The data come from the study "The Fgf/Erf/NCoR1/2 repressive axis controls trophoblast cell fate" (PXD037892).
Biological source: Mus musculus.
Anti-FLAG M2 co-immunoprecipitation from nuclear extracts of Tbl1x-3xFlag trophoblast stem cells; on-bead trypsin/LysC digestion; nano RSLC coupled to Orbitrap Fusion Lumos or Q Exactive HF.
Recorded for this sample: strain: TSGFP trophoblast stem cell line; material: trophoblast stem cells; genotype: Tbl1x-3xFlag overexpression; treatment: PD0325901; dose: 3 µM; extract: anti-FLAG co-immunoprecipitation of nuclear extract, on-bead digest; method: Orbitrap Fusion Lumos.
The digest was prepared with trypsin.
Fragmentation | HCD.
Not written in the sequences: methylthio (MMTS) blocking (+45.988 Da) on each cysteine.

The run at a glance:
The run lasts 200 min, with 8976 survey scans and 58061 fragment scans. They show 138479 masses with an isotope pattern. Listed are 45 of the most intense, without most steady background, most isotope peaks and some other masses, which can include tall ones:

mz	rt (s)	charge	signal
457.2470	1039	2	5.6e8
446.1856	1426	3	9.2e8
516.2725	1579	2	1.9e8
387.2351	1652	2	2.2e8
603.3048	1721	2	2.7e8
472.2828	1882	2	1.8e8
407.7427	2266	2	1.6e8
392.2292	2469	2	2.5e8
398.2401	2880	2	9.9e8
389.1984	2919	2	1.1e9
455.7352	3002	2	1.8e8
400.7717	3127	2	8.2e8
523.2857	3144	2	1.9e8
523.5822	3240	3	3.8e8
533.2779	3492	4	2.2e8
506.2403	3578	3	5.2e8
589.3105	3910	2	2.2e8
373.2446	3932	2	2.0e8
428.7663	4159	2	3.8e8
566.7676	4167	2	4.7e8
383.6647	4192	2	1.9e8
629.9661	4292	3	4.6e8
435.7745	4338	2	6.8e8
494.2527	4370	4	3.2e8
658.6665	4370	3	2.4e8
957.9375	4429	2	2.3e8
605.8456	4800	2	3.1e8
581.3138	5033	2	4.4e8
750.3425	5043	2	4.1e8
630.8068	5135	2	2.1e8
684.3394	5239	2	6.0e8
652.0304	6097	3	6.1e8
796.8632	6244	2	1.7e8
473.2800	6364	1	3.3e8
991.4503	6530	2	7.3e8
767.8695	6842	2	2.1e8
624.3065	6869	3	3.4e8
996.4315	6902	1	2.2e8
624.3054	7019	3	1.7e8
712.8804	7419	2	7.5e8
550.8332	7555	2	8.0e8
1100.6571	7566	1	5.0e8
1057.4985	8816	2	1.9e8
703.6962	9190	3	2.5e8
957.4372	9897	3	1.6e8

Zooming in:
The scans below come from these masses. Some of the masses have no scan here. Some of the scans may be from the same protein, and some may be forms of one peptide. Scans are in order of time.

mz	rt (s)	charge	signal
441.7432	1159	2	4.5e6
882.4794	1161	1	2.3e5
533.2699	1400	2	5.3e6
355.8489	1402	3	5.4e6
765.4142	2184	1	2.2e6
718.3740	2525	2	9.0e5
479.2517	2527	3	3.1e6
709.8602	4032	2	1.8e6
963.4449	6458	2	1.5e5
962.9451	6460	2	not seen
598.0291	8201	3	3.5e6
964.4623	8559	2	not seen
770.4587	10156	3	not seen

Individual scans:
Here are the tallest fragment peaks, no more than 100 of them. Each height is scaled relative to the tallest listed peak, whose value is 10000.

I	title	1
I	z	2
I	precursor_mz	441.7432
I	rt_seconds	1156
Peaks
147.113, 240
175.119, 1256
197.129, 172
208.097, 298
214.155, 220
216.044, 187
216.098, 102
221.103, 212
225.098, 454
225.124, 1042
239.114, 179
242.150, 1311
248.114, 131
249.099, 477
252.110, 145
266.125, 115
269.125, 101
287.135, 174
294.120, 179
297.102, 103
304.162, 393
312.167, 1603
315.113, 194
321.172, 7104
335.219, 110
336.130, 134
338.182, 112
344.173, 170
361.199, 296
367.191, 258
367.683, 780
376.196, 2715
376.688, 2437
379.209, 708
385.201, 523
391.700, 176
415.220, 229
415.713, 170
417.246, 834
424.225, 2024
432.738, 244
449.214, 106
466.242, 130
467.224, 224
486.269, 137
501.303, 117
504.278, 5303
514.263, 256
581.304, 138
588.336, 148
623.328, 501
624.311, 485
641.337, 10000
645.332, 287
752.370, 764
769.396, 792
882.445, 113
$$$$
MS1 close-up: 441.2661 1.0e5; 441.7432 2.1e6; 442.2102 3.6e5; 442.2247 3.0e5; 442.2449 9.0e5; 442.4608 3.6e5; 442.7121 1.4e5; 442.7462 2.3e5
Peak annotations: 175.119 y1 +R | 304.162 y2 +E | 417.246 y3 +I | 504.278 y4 +S | 641.337 y5 +H | 321.172 y5^2+ | 769.396 y6 +Q | 385.201 y6^2+ | 242.150 b2 +LQ | 379.209 b3 +H | 466.242 b4 +S | 287.135 y2-NH3 | 486.269 y4-H2O | 623.328 y5-H2O | 624.311 y5-NH3 | 312.167 y5-H2O^2+ | 752.370 y6-NH3 | 376.196 y6-H2O^2+ | 376.688 y6-NH3^2+ | 225.124 b2-NH3 | 361.199 b3-H2O | 449.214 b4-NH3 | 214.155 a2 | 432.738 parent-H2O^2+ | 225.098 int(HS) | 266.125 int(QH) | 338.182 int(HSI) | 467.224 int(HSIE)
Leading candidate: LQHSIER
Conf.: 99%
Protein: Ankyrin repeat domain-containing protein 11 (Ankrd11, E9Q4F7)

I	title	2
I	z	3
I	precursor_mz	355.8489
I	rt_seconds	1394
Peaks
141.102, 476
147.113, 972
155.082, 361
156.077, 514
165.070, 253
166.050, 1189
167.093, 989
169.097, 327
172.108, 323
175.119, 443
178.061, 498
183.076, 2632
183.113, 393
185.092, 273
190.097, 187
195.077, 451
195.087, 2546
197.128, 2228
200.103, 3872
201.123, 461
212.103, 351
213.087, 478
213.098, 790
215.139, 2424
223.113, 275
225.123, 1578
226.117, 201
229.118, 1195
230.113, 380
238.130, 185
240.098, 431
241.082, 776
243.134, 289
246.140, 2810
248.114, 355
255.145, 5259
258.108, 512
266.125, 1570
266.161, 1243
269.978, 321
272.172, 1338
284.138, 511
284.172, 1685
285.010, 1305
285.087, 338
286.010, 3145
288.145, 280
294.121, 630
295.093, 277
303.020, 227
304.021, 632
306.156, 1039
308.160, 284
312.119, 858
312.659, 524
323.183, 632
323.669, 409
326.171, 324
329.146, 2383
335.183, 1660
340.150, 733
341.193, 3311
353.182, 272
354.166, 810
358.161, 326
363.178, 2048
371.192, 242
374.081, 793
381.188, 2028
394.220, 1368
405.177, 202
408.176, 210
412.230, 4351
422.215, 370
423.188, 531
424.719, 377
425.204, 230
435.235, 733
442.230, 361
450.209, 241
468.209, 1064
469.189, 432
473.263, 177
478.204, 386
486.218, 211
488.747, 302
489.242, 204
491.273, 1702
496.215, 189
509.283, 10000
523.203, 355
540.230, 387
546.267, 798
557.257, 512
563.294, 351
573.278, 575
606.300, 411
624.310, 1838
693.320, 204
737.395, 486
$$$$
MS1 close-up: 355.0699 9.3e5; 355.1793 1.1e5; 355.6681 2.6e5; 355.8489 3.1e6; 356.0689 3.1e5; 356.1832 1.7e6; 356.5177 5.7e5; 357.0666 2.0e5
Peak annotations: 147.113 y1 +K | 284.172 y2 +H | 341.193 y3 +G | 412.230 y4 +A | 509.283 y5 +P | 255.145 y5^2+ | 624.310 y6 +D | 312.659 y6^2+ | 737.395 y7 +L | 200.103 b2 +AQ | 329.146 b3 +E | 442.230 b4 +L | 557.257 b5 +D | 266.161 y2-H2O | 323.183 y3-H2O | 394.220 y4-H2O | 606.300 y6-H2O | 424.719 y8-H2O^2+ | 488.747 y9-H2O^2+ | 489.242 y9-NH3^2+ | 183.076 b2-NH3 | 312.119 b3-NH3 | 425.204 b4-NH3 | 540.230 b5-NH3 | 172.108 a2 | 141.102 int(PA-CO) | 167.093 int(GH-CO) | 169.097 int(PA) | 185.092 int(DP-CO) | 195.087 int(GH) | 201.123 int(LD-CO) | 213.087 int(DP) | 215.139 int(EL-CO) | 225.123 int(EL-H2O) | 226.117 int(PAG) | 229.118 int(LD) | 230.113 int(QE-CO) | 240.098 int(QE-H2O) | 243.134 int(EL) | 258.108 int(QE) | 266.125 int(AGH) | 326.171 int(LDP) | 340.150 int(ELD-H2O) | 353.182 int(QEL-H2O) | 358.161 int(ELD) | 363.178 int(PAGH) | 371.192 int(QEL) | 486.218 int(QELD)
Leading candidate: AQELDPAGHK
Conf.: 99%
Protein: Ankyrin repeat domain-containing protein 11 (Ankrd11, E9Q4F7)

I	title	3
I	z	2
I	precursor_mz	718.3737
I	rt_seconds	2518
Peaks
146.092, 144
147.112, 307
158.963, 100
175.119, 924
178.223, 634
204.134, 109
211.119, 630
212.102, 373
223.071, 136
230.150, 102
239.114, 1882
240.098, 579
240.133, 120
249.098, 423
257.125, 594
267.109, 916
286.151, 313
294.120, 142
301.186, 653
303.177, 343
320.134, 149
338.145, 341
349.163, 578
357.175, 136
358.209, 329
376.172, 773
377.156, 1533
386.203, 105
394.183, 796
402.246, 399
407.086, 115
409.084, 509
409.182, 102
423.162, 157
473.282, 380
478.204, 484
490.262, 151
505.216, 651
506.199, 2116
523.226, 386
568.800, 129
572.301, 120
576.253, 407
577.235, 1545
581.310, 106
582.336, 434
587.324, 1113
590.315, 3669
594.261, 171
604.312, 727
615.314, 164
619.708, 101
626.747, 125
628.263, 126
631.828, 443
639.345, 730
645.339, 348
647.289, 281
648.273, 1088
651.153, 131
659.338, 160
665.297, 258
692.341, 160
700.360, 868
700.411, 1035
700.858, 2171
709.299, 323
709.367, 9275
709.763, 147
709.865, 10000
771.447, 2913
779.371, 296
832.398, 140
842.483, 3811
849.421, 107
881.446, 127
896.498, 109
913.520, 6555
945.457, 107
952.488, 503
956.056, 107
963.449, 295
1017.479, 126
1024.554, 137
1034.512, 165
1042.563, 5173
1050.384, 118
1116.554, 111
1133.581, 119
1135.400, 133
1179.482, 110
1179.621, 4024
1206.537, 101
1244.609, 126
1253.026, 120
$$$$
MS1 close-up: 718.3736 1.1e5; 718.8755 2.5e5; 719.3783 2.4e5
Peak annotations: 175.119 y1 +R | 303.177 y2 +Q | 402.246 y3 +V | 473.282 y4 +A | 587.324 y5 +N | 700.411 y6 +L | 771.447 y7 +A | 842.483 y8 +A | 913.520 y9 +A | 1042.563 y10 +E | 1179.621 y11 +H | 590.315 y11^2+ | 257.125 b2 +QQ | 394.183 b3 +H | 523.226 b4 +E | 594.261 b5 +A | 665.297 b6 +A | 849.421 b8 +AL | 286.151 y2-NH3 | 896.498 y9-NH3 | 1024.554 y10-H2O | 581.310 y11-H2O^2+ | 645.339 y12-H2O^2+ | 239.114 b2-H2O | 240.098 b2-NH3 | 376.172 b3-H2O | 377.156 b3-NH3 | 505.216 b4-H2O | 506.199 b4-NH3 | 576.253 b5-H2O | 577.235 b5-NH3 | 647.289 b6-H2O | 648.273 b6-NH3 | 832.398 b8-NH3 | 945.457 b9-H2O | 1017.479 b10-NH3 | 1244.609 b12-NH3 | 709.367 parent-H2O^2+ | 709.865 parent-NH3^2+ | 249.098 int(HE-H2O) | 267.109 int(HE) | 320.134 int(HEA-H2O) | 338.145 int(HEA) | 409.182 int(HEAA)
Leading candidate: QQHEAAALNAVQR
Conf.: 99%
Protein: Ankyrin repeat domain-containing protein 11 (Ankrd11, E9Q4F7)

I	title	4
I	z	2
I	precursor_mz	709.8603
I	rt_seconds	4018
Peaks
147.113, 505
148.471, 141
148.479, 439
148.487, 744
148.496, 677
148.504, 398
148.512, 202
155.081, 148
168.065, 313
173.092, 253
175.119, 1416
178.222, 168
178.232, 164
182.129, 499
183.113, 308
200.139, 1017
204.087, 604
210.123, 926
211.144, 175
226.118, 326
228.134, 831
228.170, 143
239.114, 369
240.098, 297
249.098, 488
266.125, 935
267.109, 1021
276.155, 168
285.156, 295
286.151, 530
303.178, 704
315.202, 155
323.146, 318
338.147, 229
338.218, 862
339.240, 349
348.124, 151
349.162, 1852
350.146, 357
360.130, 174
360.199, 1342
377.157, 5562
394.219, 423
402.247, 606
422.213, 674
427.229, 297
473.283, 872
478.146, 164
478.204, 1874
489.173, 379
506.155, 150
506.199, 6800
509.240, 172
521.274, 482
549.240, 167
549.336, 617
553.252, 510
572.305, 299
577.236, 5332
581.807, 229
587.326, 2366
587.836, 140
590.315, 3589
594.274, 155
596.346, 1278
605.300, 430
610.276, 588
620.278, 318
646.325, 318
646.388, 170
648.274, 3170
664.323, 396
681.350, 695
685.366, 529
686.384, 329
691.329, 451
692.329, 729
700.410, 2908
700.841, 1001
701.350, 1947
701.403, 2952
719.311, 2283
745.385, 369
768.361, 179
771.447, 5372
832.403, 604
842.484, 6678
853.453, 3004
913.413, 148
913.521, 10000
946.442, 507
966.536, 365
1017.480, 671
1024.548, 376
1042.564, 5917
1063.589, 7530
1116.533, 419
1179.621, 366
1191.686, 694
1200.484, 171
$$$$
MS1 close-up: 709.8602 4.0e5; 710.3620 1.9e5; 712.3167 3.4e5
Relative to scan 3, the neutral mass is about 17.03 Da lighter. The peaks in common include scan 3's y5, y6, y7, y8, y9, y10, y11 and y11^2+. Shifted by that mass: scan 3's b2 to 240.098, b3 to 377.157, b4 to 506.199, b5 to 577.236, b6 to 648.274.
Peak annotations: 175.119 y1 +R | 303.178 y2 +Q | 402.247 y3 +V | 473.283 y4 +A | 587.326 y5 +N | 700.410 y6 +L | 771.447 y7 +A | 842.484 y8 +A | 913.521 y9 +A | 1042.564 y10 +E | 1179.621 y11 +H | 590.315 y11^2+ | 240.098 b2 +[Gln->pyro-Glu]-QQ | 377.157 b3 +H | 506.199 b4 +E | 577.236 b5 +A | 648.274 b6 +A | 719.311 b7 +A | 946.442 b9 +LN | 1017.480 b10 +A | 509.240 b10^2+ | 1116.533 b11 +V | 286.151 y2-NH3 | 1024.548 y10-H2O | 581.807 y11-NH3^2+ | 360.130 b3-NH3 | 489.173 b4-NH3 | 349.162 a3 | 478.204 a4 | 549.240 a5 | 620.278 a6 | 701.350 parent-NH3^2+ | 239.114 int(HE-CO) | 249.098 int(HE-H2O) | 266.125 int(QH) | 267.109 int(HE) | 285.156 int(NAV) | 338.147 int(HEA)
Leading candidate: [Gln->pyro-Glu]-QQHEAAALNAVQR
Conf.: 99%
Protein: Ankyrin repeat domain-containing protein 11 (Ankrd11, E9Q4F7)
Apparently also in the isolation window: QVKPLPAPLDGQR (2+), giving 228.134 b2 | 360.199 y3 | 685.366 y6 | 853.453 y8 | 966.536 y9 | 1063.589 y10 | 1191.686 y11

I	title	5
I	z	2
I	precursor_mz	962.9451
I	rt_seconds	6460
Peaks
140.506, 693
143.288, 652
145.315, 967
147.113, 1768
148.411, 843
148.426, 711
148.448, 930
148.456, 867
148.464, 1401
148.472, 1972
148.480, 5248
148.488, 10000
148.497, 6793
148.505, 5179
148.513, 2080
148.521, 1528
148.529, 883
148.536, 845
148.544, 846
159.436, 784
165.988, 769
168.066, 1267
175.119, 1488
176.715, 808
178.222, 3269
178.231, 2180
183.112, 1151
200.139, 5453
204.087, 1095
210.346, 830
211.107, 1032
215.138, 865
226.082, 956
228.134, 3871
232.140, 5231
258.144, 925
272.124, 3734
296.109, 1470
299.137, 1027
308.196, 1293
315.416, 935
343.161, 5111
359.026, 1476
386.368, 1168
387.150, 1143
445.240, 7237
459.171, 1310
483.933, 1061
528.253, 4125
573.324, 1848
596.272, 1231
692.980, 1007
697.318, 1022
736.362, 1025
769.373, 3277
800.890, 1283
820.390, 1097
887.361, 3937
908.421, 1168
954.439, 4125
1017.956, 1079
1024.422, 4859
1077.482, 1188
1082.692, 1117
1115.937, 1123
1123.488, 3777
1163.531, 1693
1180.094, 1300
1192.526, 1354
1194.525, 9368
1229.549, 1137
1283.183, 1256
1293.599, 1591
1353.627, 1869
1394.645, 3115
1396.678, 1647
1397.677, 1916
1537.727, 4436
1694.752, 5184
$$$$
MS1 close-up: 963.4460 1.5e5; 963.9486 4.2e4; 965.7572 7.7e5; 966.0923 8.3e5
Peak annotations: 147.113 y1 +K | 296.109 y2 +C | 459.171 y3 +Y | 887.361 y7 | 1024.422 y8 +H | 1123.488 y9 +V | 1194.525 y10 +A | 1293.599 y11 +V | 1394.645 y12 +T | 228.134 b2 +NL | 343.161 b3 +D | 1353.627 b13 | 211.107 b2-NH3 | 200.139 a2
Leading candidate: NLDSTTVAVHGEEIYCK
Conf.: 99%
Protein: Cysteine and glycine-rich protein 1 (Csrp1, P97315)

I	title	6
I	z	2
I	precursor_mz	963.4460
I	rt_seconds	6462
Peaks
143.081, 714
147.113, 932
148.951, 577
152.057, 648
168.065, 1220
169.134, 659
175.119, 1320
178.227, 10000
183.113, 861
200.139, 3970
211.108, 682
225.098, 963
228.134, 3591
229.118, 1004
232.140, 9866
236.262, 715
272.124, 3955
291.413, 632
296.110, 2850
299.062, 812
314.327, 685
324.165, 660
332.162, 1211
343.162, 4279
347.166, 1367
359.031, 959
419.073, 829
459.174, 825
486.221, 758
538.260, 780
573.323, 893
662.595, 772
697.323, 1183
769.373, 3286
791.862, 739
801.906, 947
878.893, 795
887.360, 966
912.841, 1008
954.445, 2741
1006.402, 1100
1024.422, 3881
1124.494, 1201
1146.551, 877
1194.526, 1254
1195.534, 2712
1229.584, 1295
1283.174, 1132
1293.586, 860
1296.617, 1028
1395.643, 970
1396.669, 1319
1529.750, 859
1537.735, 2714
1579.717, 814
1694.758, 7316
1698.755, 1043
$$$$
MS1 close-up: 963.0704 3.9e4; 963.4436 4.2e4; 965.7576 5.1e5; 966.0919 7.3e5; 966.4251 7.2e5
Peak annotations: 147.113 y1 +K | 296.110 y2 +C | 459.174 y3 +Y | 887.360 y7 | 1024.422 y8 +H | 1194.526 y10 +AV | 1293.586 y11 +V | 791.862 y14^2+ +STT | 228.134 b2 +NL | 343.162 b3 +D | 1006.402 y8-H2O | 211.108 b2-NH3 | 200.139 a2 | 1195.534 y10 isotope
Leading candidate: NLDSTTVAVHGEEIYCK via the M+1 peak
Conf.: 99%
Protein: Cysteine and glycine-rich protein 1 (Csrp1, P97315)

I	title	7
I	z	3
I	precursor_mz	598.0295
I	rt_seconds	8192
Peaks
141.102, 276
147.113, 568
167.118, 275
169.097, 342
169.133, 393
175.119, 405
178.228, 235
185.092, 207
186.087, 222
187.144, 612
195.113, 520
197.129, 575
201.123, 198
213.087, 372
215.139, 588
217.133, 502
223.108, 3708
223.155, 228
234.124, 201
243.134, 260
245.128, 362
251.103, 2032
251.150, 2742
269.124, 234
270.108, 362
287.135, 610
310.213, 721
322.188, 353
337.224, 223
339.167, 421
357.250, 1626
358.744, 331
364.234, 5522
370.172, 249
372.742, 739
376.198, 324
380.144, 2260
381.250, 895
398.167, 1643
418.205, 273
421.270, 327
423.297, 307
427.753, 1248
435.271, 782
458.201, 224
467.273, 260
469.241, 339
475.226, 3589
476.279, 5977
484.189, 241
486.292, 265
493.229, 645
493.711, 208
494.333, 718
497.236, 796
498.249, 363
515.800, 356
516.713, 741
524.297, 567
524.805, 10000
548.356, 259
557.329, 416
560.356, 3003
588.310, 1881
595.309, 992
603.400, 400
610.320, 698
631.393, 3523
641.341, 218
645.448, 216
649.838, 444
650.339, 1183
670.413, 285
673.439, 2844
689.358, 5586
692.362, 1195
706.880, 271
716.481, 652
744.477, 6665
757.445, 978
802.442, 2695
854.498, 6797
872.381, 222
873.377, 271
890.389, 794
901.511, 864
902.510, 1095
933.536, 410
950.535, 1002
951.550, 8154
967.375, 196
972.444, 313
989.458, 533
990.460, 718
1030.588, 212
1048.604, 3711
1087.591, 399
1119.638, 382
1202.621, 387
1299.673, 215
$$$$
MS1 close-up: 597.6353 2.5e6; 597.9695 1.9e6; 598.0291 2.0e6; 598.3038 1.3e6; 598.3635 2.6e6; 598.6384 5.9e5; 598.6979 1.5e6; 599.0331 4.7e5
Peak annotations: 147.113 y1 +K | 357.250 y3 +PL | 486.292 y4 +E | 557.329 y5 +A | 670.413 y6 +L | 757.445 y7 +S | 854.498 y8 +P | 427.753 y8^2+ | 951.550 y9 +P | 476.279 y9^2+ | 1048.604 y10 +P | 524.805 y10^2+ | 1119.638 y11 +A | 251.150 b2 +LH | 364.234 b3 +I | 560.356 b5 +PV | 673.439 b6 +I | 337.224 b6^2+ | 744.477 b7 +A | 372.742 b7^2+ | 421.270 b8^2+ +P | 933.536 y9-H2O | 467.273 y9-H2O^2+ | 1030.588 y10-H2O | 515.800 y10-H2O^2+ | 223.155 a2 | 645.448 a6 | 716.481 a7 | 141.102 int(AP-CO) | 167.118 int(PP-CO) | 169.097 int(AP) | 169.133 int(PV-CO) | 185.092 int(PS) | 195.113 int(PP) | 197.129 int(PV) | 201.123 int(SL) | 310.213 int(IPV) | 381.250 int(PVIA) | 423.297 int(IPVI) | 595.309 int(PPSLAE)
Leading candidate: LHIPVIAPPPSLAEPLK
Conf.: 99%
Protein: Ankyrin repeat domain-containing protein 11 (Ankrd11, E9Q4F7)

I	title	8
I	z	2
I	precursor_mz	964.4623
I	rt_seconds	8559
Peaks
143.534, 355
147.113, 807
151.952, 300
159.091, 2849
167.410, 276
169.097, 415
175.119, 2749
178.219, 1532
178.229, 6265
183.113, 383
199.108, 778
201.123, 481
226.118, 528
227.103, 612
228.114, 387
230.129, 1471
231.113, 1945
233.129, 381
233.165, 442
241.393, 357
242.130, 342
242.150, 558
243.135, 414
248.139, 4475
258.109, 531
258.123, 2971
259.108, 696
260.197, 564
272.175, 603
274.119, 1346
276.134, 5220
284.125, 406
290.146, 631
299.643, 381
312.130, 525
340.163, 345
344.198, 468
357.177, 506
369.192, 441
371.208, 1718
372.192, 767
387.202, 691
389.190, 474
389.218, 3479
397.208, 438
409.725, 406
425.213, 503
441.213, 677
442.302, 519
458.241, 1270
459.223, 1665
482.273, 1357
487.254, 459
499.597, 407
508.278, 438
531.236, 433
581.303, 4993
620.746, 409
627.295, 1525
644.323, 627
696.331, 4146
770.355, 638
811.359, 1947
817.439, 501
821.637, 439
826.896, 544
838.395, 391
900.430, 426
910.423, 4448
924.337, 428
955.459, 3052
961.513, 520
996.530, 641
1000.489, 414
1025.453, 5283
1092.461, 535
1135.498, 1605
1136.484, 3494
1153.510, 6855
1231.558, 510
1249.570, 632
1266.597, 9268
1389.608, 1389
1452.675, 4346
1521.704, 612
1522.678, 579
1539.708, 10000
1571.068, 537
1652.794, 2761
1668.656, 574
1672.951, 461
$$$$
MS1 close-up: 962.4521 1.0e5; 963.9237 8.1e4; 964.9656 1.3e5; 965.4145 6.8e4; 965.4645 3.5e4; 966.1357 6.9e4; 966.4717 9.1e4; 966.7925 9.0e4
Peak annotations: 175.119 y1 +R | 290.146 y2 +D | 581.303 y4 +KY | 696.331 y5 +D | 811.359 y6 +D | 910.423 y7 +V | 1025.453 y8 +D | 1153.510 y9 +Q | 1266.597 y10 +L | 1452.675 y11 +W | 1539.708 y12 +S | 770.355 y12^2+ | 1652.794 y13 +I | 826.896 y13^2+ | 900.430 y14^2+ +F | 276.134 b2 +QF | 389.218 b3 +I | 1135.498 y9-H2O | 1136.484 y9-NH3 | 1249.570 y10-NH3 | 1521.704 y12-H2O | 1522.678 y12-NH3 | 258.123 b2-H2O | 259.108 b2-NH3 | 371.208 b3-H2O | 372.192 b3-NH3 | 458.241 b4-H2O | 459.223 b4-NH3 | 644.323 b5-H2O | 1000.489 b8-H2O | 248.139 a2 | 955.459 parent-H2O^2+ | 183.113 int(IS-H2O) | 201.123 int(IS) | 242.150 int(LQ) | 274.119 int(SW) | 357.177 int(LQD) | 369.192 int(ISW-H2O) | 387.202 int(ISW) | 159.091 imm. W
Leading candidate: QFISWLQDVDDKYDR
Conf.: 99%
Protein: Ankyrin repeat domain-containing protein 11 (Ankrd11, E9Q4F7)

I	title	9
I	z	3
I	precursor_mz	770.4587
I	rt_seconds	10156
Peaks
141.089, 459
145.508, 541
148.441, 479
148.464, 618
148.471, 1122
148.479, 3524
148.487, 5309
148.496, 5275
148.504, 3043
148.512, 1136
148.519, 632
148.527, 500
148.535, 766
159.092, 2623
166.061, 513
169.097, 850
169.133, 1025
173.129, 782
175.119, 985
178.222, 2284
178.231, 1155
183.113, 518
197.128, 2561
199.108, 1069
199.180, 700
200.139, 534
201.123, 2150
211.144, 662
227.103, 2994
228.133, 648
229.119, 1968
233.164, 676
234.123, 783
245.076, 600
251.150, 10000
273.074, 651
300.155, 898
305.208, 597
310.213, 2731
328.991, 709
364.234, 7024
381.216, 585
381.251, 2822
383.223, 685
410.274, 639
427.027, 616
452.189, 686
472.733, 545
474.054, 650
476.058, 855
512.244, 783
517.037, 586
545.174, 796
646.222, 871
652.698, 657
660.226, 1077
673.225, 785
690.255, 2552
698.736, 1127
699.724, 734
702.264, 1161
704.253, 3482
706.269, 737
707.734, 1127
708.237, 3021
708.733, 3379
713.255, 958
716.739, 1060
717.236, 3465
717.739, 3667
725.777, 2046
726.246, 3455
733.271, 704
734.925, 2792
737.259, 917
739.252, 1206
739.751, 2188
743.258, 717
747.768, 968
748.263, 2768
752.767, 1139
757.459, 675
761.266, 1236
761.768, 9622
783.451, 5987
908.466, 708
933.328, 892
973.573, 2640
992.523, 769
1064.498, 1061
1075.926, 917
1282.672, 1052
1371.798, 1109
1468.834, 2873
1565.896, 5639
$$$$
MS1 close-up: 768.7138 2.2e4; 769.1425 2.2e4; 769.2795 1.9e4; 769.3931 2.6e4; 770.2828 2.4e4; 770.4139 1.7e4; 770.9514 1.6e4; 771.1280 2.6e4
Against scan 7, the neutral mass is about 517.29 Da heavier. The peaks in common include that scan's b2 and b3. Moved by the same mass, divided by the ion's charge: scan 7's y8 to 1371.798 (y12 here), y9 to 1468.834 (y13 here), y9^2+ to 734.925 (y13^2+ here), y10 to 1565.896 (y14 here), y10^2+ to 783.451 (y14^2+ here).
Peak annotations: 1371.798 y12 | 1468.834 y13 +P | 734.925 y13^2+ | 1565.896 y14 +P | 783.451 y14^2+ | 973.573 y18^2+ | 251.150 b2 +LH | 364.234 b3 +I | 310.213 int(IPV) | 381.251 int(PVIA)
Leading candidate: LHIPVIAPPPSLAEPLKELFK
Conf.: 90%
Protein: Ankyrin repeat domain-containing protein 11 (Ankrd11, E9Q4F7)

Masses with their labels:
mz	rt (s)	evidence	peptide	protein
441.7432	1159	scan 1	LQHSIER	Ankrd11
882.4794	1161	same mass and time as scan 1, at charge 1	LQHSIER	Ankrd11
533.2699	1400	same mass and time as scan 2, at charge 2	AQELDPAGHK	Ankrd11
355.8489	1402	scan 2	AQELDPAGHK	Ankrd11
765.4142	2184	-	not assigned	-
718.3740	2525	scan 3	QQHEAAALNAVQR	Ankrd11
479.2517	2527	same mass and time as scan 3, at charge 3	QQHEAAALNAVQR	Ankrd11
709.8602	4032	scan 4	[Gln->pyro-Glu]-QQHEAAALNAVQR	Ankrd11
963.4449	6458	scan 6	NLDSTTVAVHGEEIYCK via the M+1 peak	Csrp1
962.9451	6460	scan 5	NLDSTTVAVHGEEIYCK	Csrp1
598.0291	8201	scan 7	LHIPVIAPPPSLAEPLK	Ankrd11
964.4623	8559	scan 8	QFISWLQDVDDKYDR	Ankrd11
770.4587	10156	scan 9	LHIPVIAPPPSLAEPLKELFK	Ankrd11

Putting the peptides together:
- Scans 1, 2, 3, 4, 7, 8 and 9: 6 peptides of Ankyrin repeat domain-containing protein 11 (Ankrd11, E9Q4F7). These scans cover residues 2466-2486, 2497-2503, 2566-2580, 2589-2601 and 2608-2617 of its 2643 residues.